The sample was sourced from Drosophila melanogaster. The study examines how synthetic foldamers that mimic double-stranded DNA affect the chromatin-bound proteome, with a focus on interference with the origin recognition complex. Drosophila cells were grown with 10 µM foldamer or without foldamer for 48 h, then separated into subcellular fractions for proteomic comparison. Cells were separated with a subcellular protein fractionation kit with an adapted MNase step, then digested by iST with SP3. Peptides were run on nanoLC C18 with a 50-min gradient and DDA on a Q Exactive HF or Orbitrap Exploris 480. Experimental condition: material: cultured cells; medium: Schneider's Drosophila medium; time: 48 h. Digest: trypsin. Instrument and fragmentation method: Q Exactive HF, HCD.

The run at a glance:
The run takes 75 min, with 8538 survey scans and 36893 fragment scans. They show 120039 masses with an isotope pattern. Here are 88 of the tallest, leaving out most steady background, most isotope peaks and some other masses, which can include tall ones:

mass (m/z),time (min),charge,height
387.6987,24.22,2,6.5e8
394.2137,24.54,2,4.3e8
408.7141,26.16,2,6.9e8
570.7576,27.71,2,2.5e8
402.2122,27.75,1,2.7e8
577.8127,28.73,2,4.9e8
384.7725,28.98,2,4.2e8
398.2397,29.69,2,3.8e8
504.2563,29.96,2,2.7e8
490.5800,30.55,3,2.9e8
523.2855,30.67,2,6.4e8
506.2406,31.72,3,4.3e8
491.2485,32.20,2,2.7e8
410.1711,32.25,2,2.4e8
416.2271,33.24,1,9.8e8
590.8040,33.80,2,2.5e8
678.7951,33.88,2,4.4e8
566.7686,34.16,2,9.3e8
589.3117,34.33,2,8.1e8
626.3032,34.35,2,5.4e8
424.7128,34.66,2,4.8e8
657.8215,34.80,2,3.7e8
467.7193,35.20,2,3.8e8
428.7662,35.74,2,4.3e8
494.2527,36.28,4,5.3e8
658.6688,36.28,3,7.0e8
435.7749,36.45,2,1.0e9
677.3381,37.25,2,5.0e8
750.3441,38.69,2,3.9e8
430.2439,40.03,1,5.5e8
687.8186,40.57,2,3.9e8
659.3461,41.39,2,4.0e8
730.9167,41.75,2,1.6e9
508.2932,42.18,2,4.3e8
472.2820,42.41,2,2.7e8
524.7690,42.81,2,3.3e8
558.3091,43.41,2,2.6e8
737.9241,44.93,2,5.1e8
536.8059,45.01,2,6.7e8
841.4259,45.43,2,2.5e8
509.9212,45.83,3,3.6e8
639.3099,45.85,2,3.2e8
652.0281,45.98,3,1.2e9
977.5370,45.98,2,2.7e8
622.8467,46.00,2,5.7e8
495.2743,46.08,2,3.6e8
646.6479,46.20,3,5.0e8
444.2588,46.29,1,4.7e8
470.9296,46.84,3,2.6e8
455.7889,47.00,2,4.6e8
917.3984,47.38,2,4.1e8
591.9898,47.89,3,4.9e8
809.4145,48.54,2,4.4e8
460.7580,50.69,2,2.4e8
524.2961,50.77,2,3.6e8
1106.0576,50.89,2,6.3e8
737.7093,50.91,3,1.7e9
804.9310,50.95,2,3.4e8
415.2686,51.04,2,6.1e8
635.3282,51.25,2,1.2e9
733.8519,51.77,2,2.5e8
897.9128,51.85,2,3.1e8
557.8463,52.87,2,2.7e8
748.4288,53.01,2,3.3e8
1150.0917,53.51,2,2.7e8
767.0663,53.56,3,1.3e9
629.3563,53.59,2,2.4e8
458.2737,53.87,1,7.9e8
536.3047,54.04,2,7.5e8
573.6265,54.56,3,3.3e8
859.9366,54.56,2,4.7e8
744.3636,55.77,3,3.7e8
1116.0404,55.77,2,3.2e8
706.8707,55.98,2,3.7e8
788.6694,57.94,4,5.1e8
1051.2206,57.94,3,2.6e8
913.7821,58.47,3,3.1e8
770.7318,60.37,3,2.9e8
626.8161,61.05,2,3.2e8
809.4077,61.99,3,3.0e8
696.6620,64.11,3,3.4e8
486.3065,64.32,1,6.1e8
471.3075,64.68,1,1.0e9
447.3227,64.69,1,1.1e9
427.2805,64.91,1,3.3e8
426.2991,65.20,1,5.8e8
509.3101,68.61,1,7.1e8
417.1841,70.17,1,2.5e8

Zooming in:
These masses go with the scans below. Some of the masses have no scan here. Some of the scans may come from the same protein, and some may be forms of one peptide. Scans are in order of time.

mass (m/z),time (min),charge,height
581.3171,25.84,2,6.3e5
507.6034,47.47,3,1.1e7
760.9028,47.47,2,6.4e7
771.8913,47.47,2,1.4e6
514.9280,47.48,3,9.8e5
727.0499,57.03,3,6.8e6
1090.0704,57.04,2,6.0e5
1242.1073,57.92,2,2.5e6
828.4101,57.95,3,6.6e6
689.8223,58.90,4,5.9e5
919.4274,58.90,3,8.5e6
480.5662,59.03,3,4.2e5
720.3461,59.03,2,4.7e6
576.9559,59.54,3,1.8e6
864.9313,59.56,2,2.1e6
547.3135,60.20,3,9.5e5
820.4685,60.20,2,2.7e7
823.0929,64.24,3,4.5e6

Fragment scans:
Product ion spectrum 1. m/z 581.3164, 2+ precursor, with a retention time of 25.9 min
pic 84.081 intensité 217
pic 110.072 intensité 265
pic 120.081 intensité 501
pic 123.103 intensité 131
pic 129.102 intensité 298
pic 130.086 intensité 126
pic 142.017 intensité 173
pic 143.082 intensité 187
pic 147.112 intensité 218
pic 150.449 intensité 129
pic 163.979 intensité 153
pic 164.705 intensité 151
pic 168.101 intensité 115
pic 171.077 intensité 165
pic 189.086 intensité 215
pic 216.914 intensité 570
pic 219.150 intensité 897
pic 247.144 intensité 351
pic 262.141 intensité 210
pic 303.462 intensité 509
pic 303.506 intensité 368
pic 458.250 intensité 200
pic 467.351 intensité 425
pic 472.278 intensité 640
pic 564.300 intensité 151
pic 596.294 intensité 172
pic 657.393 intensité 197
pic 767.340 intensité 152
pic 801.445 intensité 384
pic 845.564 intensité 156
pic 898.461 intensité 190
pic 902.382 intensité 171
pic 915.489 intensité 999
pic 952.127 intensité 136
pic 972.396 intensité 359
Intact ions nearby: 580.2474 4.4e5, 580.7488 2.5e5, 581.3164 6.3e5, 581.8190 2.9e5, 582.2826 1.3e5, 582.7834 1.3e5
Candidate peptides:
1. VFNGSGKPIDK (secure)
Ion assignments:
| m/z | ion |
|---|---|
| 84.081 | imm. K-NH3 |
| 120.081 | imm. F |
| 129.102 | y1-H2O |
| 130.086 | y1-NH3 |
| 147.112 | y1 |
| 219.150 | a2 |
| 247.144 | b2 |
| 262.141 | y2 |
| 458.250 | y9²⁺ |
| 472.278 | y4 |
| 657.393 | y6 |
| 801.445 | y8 |
| 898.461 | y9-NH3 |
| 915.489 | y9 |

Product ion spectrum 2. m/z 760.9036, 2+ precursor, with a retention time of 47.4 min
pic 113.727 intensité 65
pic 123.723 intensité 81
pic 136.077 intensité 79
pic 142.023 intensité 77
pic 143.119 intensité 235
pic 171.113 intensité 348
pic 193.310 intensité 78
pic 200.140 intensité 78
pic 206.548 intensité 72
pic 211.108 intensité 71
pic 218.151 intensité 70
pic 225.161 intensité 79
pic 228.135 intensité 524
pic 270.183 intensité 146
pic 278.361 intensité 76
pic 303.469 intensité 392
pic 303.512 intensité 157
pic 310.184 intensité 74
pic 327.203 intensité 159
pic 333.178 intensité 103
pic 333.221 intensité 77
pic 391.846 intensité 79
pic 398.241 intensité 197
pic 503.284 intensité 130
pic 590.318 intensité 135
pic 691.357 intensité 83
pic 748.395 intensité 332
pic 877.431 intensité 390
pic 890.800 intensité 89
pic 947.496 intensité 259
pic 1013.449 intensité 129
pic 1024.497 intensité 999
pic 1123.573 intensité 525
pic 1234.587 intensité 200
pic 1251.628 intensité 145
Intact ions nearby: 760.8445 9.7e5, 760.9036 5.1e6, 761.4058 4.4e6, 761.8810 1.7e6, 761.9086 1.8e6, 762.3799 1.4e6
Candidate peptides:
1. AVVQVFEGTSGIDAK (secure)
Ion assignments:
| m/z | ion |
|---|---|
| 143.119 | a2 |
| 171.113 | b2 |
| 200.140 | y2-H2O |
| 218.151 | y2 |
| 228.135 | VQ internal |
| 270.183 | b3 |
| 327.203 | VVQ internal |
| 333.178 | y3 |
| 398.241 | b4 |
| 503.284 | y5 |
| 590.318 | y6 |
| 691.357 | y7 |
| 748.395 | y8 |
| 877.431 | y9 |
| 1024.497 | y10 |
| 1123.573 | y11 |
| 1234.587 | y12-NH3 |
| 1251.628 | y12 |

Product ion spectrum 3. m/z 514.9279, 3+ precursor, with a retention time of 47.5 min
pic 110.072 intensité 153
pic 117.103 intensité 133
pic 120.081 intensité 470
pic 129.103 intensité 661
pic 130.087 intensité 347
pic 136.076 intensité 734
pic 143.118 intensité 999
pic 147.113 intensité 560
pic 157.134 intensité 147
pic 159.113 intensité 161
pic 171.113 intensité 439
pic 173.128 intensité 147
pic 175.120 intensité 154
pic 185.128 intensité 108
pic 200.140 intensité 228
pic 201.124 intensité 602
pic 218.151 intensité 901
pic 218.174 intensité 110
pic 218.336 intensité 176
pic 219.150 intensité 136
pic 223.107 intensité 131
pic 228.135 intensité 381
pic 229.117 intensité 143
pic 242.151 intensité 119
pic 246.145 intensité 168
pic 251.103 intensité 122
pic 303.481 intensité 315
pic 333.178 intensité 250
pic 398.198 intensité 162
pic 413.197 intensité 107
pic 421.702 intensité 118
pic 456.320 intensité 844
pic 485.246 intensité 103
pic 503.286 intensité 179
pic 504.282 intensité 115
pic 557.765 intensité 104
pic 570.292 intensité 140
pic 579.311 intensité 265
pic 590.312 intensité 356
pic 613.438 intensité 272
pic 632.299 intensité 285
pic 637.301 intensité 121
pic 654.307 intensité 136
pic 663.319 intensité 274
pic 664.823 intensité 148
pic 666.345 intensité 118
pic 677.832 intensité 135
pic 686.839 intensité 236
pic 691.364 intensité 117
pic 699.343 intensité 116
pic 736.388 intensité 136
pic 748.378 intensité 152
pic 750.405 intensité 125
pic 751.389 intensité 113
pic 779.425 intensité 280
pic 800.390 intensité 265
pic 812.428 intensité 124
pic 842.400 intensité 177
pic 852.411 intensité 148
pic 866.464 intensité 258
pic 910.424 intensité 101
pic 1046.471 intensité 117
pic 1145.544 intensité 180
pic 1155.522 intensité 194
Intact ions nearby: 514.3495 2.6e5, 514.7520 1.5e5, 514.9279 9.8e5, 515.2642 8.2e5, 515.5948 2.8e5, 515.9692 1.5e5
Compared with scan 2, the neutral mass is about 21.97 Da heavier. Recurring here: scan 2's b2, y2, y3, y5, y6, y7 and y8. Moved by the same mass: scan 2's y10 to 1046.471, y11 to 1145.544.
Candidate peptides:
1. AVVQVFEGTSGIDAK + a sodium ion in place of a proton (+21.982 Da) (site open) (probable)
Ion assignments:
| m/z | ion |
|---|---|
| 120.081 | imm. F |
| 129.103 | y1-H2O |
| 130.087 | y1-NH3 |
| 143.118 | a2 |
| 147.113 | y1 |
| 171.113 | b2 |
| 200.140 | y2-H2O |
| 201.124 | y2-NH3 |
| 218.151 | y2 |
| 228.135 | VQ internal |
| 229.117 | ID internal |
| 333.178 | y3 |
| 503.286 | y5 |
| 590.312 | y6 |
| 637.301 | y12²⁺ |
| 677.832 | y13-H2O²⁺ |
| 686.839 | y13²⁺ |
| 691.364 | y7 |
| 736.388 | y14²⁺ |
| 748.378 | y8 |
| 852.411 | b8 |
| 1046.471 | y10 |
| 1145.544 | y11 |

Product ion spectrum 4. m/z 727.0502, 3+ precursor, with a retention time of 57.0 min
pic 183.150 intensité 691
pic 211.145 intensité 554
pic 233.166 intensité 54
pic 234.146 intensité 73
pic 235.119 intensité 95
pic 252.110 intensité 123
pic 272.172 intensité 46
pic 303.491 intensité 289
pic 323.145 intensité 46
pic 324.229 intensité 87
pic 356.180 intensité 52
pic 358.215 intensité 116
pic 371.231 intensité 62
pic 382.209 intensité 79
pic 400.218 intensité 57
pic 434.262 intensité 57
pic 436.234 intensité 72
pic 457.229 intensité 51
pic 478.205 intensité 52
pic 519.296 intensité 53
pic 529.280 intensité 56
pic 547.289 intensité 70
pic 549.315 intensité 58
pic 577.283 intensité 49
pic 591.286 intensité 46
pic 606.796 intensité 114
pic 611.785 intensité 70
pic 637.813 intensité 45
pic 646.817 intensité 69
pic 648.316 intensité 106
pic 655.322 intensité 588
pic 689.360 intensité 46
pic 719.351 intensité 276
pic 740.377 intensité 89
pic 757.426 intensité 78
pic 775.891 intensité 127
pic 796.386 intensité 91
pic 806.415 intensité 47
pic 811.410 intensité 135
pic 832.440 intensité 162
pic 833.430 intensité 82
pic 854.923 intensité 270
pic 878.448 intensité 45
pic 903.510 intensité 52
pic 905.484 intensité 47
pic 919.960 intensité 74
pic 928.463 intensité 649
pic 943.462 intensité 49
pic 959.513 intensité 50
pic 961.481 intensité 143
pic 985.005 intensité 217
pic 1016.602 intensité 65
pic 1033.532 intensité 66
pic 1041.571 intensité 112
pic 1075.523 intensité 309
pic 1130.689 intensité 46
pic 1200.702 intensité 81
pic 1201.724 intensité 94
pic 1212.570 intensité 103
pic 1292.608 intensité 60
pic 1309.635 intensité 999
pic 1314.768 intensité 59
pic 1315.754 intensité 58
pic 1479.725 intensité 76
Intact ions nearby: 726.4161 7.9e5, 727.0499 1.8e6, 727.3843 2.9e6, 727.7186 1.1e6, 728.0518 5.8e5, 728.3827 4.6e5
Candidate peptides:
1. IPIFSAAGLPHNEIAAQIC[+58.0055]R (probable)
Ion assignments:
| m/z | ion |
|---|---|
| 183.150 | a2 |
| 211.145 | b2 |
| 235.119 | PH internal |
| 324.229 | b3 |
| 358.215 | PIF internal |
| 478.205 | PHNE internal |
| 577.283 | y4 |
| 591.286 | PHNEI internal |
| 606.796 | y10²⁺ |
| 648.316 | y5 |
| 655.322 | y11²⁺ |
| 689.360 | y19³⁺ |
| 719.351 | y6 |
| 740.377 | y13²⁺ |
| 757.426 | b8 |
| 775.891 | y14²⁺ |
| 811.410 | y15²⁺ |
| 832.440 | y7 |
| 854.923 | y16²⁺ |
| 928.463 | y17²⁺ |
| 943.462 | y8-H2O |
| 961.481 | y8 |
| 985.005 | y18²⁺ |
| 1033.532 | y19²⁺ |
| 1075.523 | y9 |
| 1212.570 | y10 |
| 1292.608 | y11-NH3 |
| 1309.635 | y11 |
Further peaks fit a co-eluting peptide: HNALIQEVLSLSK (2+), giving y2 234.146, b2 252.110, b3 323.145, y4 434.262, b4 436.234, b5 549.315, b7 806.415, b8 905.484, y9 1016.602, y12 1314.768

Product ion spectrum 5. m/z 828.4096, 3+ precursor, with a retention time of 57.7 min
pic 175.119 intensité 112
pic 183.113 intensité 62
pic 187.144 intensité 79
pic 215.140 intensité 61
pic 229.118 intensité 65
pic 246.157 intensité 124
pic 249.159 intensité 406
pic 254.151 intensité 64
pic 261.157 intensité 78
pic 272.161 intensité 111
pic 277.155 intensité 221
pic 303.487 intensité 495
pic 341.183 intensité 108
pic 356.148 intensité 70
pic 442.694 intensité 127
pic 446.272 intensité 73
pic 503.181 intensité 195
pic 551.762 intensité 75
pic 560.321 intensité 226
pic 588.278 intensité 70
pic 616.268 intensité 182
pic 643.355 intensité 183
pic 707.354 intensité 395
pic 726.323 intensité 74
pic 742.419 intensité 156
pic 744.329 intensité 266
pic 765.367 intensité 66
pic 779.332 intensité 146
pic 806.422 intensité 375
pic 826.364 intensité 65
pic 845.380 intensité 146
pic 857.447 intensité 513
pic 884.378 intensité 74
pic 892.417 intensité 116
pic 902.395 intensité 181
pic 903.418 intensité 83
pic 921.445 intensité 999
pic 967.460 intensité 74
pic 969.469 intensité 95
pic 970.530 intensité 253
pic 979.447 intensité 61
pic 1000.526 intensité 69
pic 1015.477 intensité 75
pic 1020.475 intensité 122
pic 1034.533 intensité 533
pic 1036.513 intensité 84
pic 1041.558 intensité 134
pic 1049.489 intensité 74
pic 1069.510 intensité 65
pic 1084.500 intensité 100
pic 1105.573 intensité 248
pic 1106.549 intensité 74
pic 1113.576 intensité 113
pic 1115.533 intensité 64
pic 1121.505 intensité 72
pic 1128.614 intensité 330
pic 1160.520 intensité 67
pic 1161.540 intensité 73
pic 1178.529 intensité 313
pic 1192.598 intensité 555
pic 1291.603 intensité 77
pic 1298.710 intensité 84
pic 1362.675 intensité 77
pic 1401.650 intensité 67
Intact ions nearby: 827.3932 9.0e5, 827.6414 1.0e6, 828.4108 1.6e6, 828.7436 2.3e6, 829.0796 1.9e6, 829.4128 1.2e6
Candidate peptides:
1. IYPEEM(+15.99)IQTGISAIDVM(+15.99)NSIAR (secure)
Ion assignments:
| m/z | ion |
|---|---|
| 175.119 | y1 |
| 229.118 | ID internal |
| 246.157 | y2 |
| 249.159 | a2 |
| 254.151 | TGI-H2O internal |
| 272.161 | TGI internal |
| 277.155 | b2 |
| 356.148 | PEE internal |
| 446.272 | y4 |
| 503.181 | PEEM(+15.99) internal |
| 560.321 | y5 |
| 616.268 | PEEM(+15.99)I internal |
| 643.355 | y6-CH4SO |
| 707.354 | y6 |
| 742.419 | y7-CH4SO |
| 744.329 | PEEM(+15.99)IQ internal |
| 779.332 | b6 |
| 806.422 | y7 |
| 857.447 | y8-CH4SO |
| 892.417 | b7 |
| 921.445 | y8 |
| 970.530 | y9-CH4SO |
| 1020.475 | b8 |
| 1034.533 | y9 |
| 1105.573 | y10 |
| 1121.505 | b9 |
| 1160.520 | b10-H2O |
| 1178.529 | b10 |
| 1192.598 | y11 |
| 1298.710 | y13-CH4SO |

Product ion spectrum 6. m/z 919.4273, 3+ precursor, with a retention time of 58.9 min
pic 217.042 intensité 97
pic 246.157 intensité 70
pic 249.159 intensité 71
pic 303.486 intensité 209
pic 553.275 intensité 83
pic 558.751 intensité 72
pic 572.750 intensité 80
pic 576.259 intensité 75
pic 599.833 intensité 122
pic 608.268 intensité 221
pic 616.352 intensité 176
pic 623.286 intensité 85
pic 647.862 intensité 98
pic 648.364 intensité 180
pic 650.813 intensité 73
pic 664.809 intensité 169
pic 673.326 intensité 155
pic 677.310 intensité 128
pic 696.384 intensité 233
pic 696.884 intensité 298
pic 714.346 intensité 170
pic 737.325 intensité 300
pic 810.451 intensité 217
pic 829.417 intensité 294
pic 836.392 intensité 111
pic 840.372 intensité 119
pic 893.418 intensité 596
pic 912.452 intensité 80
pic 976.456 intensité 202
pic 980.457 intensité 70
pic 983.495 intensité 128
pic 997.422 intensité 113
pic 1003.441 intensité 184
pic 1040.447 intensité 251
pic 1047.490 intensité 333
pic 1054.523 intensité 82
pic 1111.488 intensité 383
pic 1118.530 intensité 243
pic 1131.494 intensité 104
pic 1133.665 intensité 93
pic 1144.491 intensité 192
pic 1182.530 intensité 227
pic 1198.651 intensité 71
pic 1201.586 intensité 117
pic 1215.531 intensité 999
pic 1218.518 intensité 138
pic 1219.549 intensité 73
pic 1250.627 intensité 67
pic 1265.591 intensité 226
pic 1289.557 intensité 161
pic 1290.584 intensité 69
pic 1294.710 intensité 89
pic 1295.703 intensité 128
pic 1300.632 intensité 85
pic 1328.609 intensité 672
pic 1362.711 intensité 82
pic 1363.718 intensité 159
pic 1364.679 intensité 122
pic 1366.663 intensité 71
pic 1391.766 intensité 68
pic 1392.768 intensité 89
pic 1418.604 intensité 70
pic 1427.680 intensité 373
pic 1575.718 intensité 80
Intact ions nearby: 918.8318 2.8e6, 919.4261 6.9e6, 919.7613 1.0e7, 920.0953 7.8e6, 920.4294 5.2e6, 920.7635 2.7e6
Candidate peptides:
1. SVLDDHTDNFAIVFAAM(+15.99)GVNM(+15.99)ETAR (secure)
Ion assignments:
| m/z | ion |
|---|---|
| 246.157 | y2 |
| 572.750 | b10²⁺ |
| 608.268 | b11²⁺ |
| 623.286 | y5 |
| 664.809 | b12²⁺ |
| 673.326 | y6-CH4SO |
| 714.346 | b13²⁺ |
| 737.325 | y6 |
| 829.417 | y8-CH4SO |
| 836.392 | y7 |
| 893.418 | y8 |
| 976.456 | y9-CH4SO |
| 997.422 | b9 |
| 1040.447 | y9 |
| 1047.490 | y10-CH4SO |
| 1111.488 | y10 |
| 1118.530 | y11-CH4SO |
| 1144.491 | b10 |
| 1182.530 | y11 |
| 1215.531 | b11 |
| 1265.591 | y12-CH4SO |
| 1328.609 | b12 |
| 1427.680 | b13 |

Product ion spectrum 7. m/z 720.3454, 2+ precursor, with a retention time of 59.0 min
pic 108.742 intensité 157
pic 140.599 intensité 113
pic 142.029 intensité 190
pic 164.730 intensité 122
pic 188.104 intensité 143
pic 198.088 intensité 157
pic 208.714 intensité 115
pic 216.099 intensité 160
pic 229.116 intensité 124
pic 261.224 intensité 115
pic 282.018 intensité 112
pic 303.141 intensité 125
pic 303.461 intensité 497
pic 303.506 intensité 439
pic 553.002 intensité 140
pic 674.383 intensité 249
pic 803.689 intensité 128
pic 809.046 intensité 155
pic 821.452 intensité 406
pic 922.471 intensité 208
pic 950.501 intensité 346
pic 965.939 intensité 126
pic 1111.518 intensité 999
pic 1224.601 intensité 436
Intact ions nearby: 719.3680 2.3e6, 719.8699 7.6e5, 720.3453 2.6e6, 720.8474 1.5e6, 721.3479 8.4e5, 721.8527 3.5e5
Candidate peptides:
1. NTLC[+58.0055]EFTGDILR (probable)
Ion assignments:
| m/z | ion |
|---|---|
| 188.104 | a2 |
| 198.088 | b2-H2O |
| 216.099 | b2 |
| 674.383 | y6 |
| 821.452 | y7 |
| 950.501 | y8 |
| 1111.518 | y9 |
| 1224.601 | y10 |

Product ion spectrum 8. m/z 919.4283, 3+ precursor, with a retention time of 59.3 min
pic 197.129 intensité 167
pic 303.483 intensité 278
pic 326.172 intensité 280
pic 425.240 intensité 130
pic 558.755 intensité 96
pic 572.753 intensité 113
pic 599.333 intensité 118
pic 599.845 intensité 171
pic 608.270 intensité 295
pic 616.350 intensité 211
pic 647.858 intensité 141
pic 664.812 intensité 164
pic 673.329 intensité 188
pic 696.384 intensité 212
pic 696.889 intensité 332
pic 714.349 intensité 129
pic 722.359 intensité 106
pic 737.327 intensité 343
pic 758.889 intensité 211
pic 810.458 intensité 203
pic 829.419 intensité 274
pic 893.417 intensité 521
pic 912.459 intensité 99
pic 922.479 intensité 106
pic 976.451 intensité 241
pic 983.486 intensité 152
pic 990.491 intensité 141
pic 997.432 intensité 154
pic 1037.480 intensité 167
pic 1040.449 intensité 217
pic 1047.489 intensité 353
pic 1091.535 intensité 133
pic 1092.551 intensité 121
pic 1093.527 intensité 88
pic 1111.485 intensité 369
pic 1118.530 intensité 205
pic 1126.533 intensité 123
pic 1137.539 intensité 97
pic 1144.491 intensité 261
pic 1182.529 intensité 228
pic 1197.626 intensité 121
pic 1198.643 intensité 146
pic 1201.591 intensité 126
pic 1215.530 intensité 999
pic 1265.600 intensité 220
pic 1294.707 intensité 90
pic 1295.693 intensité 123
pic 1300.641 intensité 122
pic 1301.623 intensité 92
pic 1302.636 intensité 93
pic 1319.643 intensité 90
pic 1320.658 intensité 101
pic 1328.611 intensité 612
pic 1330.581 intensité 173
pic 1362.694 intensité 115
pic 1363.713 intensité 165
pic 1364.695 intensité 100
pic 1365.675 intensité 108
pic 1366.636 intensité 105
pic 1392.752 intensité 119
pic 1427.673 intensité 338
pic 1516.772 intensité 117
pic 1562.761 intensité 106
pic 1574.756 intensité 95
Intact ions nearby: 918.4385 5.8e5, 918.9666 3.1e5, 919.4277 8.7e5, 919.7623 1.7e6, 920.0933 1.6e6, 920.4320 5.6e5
The same precursor as scan 6 and at about the same time. Recurring here: scan 6's b12²⁺, b13, b13²⁺, y6, y8, y9, y10 and y11.
Candidate peptides:
1. SVLDDHTDNFAIVFAAM(+15.99)GVNM(+15.99)ETAR (probable)
Ion assignments:
| m/z | ion |
|---|---|
| 572.753 | b10²⁺ |
| 608.270 | b11²⁺ |
| 664.812 | b12²⁺ |
| 673.329 | y6-CH4SO |
| 714.349 | b13²⁺ |
| 737.327 | y6 |
| 829.419 | y8-CH4SO |
| 893.417 | y8 |
| 976.451 | y9-CH4SO |
| 997.432 | b9 |
| 1040.449 | y9 |
| 1047.489 | y10-CH4SO |
| 1111.485 | y10 |
| 1118.530 | y11-CH4SO |
| 1144.491 | b10 |
| 1182.529 | y11 |
| 1215.530 | b11 |
| 1265.600 | y12-CH4SO |
| 1328.611 | b12 |
| 1427.673 | b13 |
| 1574.756 | b14 |

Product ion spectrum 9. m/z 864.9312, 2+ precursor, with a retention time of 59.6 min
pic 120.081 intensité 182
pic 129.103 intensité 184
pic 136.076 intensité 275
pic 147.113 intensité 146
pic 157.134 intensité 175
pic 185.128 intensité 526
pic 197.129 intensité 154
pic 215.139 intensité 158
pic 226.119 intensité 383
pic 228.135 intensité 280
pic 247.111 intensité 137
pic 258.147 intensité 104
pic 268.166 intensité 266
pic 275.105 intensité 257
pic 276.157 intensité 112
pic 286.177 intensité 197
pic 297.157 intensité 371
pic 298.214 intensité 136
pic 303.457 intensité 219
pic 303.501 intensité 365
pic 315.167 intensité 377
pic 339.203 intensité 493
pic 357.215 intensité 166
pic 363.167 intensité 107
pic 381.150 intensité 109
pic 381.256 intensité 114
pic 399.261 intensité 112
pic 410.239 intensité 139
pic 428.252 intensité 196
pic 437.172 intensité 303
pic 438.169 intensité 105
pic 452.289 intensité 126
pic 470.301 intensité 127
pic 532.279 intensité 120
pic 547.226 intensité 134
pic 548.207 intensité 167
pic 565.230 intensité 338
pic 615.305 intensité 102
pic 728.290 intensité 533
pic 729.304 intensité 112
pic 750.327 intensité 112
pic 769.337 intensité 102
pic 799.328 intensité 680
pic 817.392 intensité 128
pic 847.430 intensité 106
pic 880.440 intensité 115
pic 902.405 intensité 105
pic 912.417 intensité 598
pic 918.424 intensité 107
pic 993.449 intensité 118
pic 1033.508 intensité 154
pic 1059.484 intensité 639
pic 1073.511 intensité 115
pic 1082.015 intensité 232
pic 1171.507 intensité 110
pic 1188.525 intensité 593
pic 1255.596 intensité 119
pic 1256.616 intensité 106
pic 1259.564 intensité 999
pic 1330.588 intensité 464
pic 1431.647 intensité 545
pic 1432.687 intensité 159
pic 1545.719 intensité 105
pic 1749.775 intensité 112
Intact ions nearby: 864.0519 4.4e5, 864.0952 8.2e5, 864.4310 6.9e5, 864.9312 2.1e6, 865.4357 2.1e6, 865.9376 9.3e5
Candidate peptides:
1. LALTAAEFLAYQC[+58.0055]EK (probable)
Ion assignments:
| m/z | ion |
|---|---|
| 120.081 | imm. F |
| 129.103 | y1-H2O |
| 136.076 | imm. Y |
| 147.113 | y1 |
| 157.134 | a2 |
| 185.128 | b2 |
| 197.129 | LT-H2O internal |
| 215.139 | LT internal |
| 258.147 | y2-H2O |
| 268.166 | ALT-H2O internal |
| 276.157 | y2 |
| 286.177 | ALT internal |
| 298.214 | b3 |
| 357.215 | ALTA internal |
| 363.167 | AYQ internal |
| 381.256 | b4-H2O |
| 399.261 | b4 |
| 437.172 | y3 |
| 452.289 | b5-H2O |
| 470.301 | b5 |
| 547.226 | y4-H2O |
| 548.207 | y4-NH3 |
| 565.230 | y4 |
| 728.290 | y5 |
| 799.328 | y6 |
| 912.417 | y7 |
| 1059.484 | y8 |
| 1171.507 | y9-NH3 |
| 1188.525 | y9 |
| 1259.564 | y10 |
| 1330.588 | y11 |
| 1431.647 | y12 |

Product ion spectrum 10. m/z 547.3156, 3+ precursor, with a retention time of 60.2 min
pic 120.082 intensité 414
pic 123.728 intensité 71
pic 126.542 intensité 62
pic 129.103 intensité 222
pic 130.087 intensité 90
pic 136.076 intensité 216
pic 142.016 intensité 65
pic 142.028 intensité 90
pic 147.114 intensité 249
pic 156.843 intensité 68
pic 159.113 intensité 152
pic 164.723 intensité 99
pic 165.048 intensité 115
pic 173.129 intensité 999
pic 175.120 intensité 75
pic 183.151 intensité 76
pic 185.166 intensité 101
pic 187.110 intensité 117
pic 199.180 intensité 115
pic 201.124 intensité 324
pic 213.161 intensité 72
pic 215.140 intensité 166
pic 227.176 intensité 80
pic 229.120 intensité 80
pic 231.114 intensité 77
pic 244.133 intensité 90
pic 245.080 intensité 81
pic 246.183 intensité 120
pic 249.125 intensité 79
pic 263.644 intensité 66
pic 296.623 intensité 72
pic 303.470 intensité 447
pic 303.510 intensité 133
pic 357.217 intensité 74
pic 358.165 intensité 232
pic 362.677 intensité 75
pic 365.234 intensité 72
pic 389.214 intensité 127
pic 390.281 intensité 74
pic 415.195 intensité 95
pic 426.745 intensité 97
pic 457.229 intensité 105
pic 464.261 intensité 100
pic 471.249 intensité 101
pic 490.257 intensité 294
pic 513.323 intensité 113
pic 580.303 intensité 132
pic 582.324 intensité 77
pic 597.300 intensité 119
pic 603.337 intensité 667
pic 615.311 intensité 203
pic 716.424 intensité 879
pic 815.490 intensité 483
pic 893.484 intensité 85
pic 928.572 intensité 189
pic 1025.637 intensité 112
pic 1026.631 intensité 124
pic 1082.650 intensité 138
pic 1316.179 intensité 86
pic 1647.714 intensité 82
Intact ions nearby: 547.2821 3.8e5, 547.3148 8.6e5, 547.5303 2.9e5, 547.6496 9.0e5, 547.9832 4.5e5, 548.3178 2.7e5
Candidate peptides:
1. TVSGVNGPLVILDEVK (secure)
Ion assignments:
| m/z | ion |
|---|---|
| 129.103 | y1-H2O |
| 130.087 | y1-NH3 |
| 147.114 | y1 |
| 159.113 | VS-CO internal |
| 173.129 | a2 |
| 185.166 | LV-CO internal |
| 187.110 | VS internal |
| 199.180 | IL-CO internal |
| 201.124 | b2 |
| 213.161 | LV internal |
| 227.176 | IL internal |
| 229.120 | LD internal |
| 245.080 | DE internal |
| 246.183 | y2 |
| 357.217 | y3-H2O |
| 358.165 | LDE internal |
| 457.229 | LDEV internal |
| 471.249 | ILDE internal |
| 490.257 | y4 |
| 513.323 | y9²⁺ |
| 597.300 | b7-H2O |
| 603.337 | y5 |
| 615.311 | b7 |
| 716.424 | y6 |
| 815.490 | y7 |
| 928.572 | y8 |
| 1025.637 | y9 |
| 1082.650 | y10 |

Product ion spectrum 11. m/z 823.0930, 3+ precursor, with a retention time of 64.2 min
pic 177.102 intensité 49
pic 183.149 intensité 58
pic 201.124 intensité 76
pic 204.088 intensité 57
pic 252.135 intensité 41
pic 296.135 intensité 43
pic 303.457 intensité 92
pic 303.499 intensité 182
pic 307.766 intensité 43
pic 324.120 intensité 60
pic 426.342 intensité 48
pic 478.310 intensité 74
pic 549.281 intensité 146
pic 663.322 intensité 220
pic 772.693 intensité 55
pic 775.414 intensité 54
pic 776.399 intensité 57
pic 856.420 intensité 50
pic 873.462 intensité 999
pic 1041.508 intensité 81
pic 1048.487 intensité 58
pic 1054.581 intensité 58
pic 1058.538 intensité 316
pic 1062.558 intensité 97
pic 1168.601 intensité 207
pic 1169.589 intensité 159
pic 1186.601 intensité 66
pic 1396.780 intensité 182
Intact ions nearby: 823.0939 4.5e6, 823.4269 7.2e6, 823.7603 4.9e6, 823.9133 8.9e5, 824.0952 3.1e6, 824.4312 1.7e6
Candidate peptides:
1. GPPILAEDFLDIQGQPINPW(+3.99)SR (outside chance)
Ion assignments:
| m/z | ion |
|---|---|
| 252.135 | b3 |
| 478.310 | b5 |
| 549.281 | y4 |
| 663.322 | y5 |
| 776.399 | y6 |
| 873.462 | y7 |
| 1041.508 | y9-NH3 |
| 1058.538 | y9 |
| 1168.601 | b11 |
| 1186.601 | y10 |

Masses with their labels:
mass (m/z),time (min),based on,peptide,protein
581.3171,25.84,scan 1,VFNGSGKPIDK,Vha55
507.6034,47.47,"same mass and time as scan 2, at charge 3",AVVQVFEGTSGIDAK,Vha55
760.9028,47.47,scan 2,AVVQVFEGTSGIDAK,Vha55
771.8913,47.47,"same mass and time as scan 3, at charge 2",AVVQVFEGTSGIDAK + a sodium ion in place of a proton (+21.982 Da) (site open),Vha55
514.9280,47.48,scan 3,AVVQVFEGTSGIDAK + a sodium ion in place of a proton (+21.982 Da) (site open),Vha55
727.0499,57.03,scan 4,IPIFSAAGLPHNEIAAQIC[+58.0055]R,Vha55
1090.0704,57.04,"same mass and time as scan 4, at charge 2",IPIFSAAGLPHNEIAAQIC[+58.0055]R,Vha55
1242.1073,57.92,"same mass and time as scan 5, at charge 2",IYPEEM(+15.99)IQTGISAIDVM(+15.99)NSIAR,Vha55
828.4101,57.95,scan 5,IYPEEM(+15.99)IQTGISAIDVM(+15.99)NSIAR,Vha55
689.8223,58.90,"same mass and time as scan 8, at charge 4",SVLDDHTDNFAIVFAAM(+15.99)GVNM(+15.99)ETAR,Vha55
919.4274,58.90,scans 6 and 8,SVLDDHTDNFAIVFAAM(+15.99)GVNM(+15.99)ETAR,Vha55
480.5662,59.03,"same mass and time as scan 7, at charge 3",NTLC[+58.0055]EFTGDILR,Vha55
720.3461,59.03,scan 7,NTLC[+58.0055]EFTGDILR,Vha55
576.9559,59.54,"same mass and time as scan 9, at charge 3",LALTAAEFLAYQC[+58.0055]EK,Vha55
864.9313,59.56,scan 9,LALTAAEFLAYQC[+58.0055]EK,Vha55
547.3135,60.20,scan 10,TVSGVNGPLVILDEVK,Vha55
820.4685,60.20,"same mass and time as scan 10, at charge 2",TVSGVNGPLVILDEVK,Vha55
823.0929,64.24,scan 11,GPPILAEDFLDIQGQPINPW(+3.99)SR (only a guess),"Vha55, if the peptide is right"

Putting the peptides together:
- Scans 1, 2, 3, 4, 5, 6, 7, 8, 9 and 10: 8 peptides of V-type proton ATPase subunit B (Vha55, P31409). These scans cover residues 28-43, 73-99, 110-120, 143-164, 168-187, 198-222 and 257-271 of its 490 residues. Scan 11 may belong here too.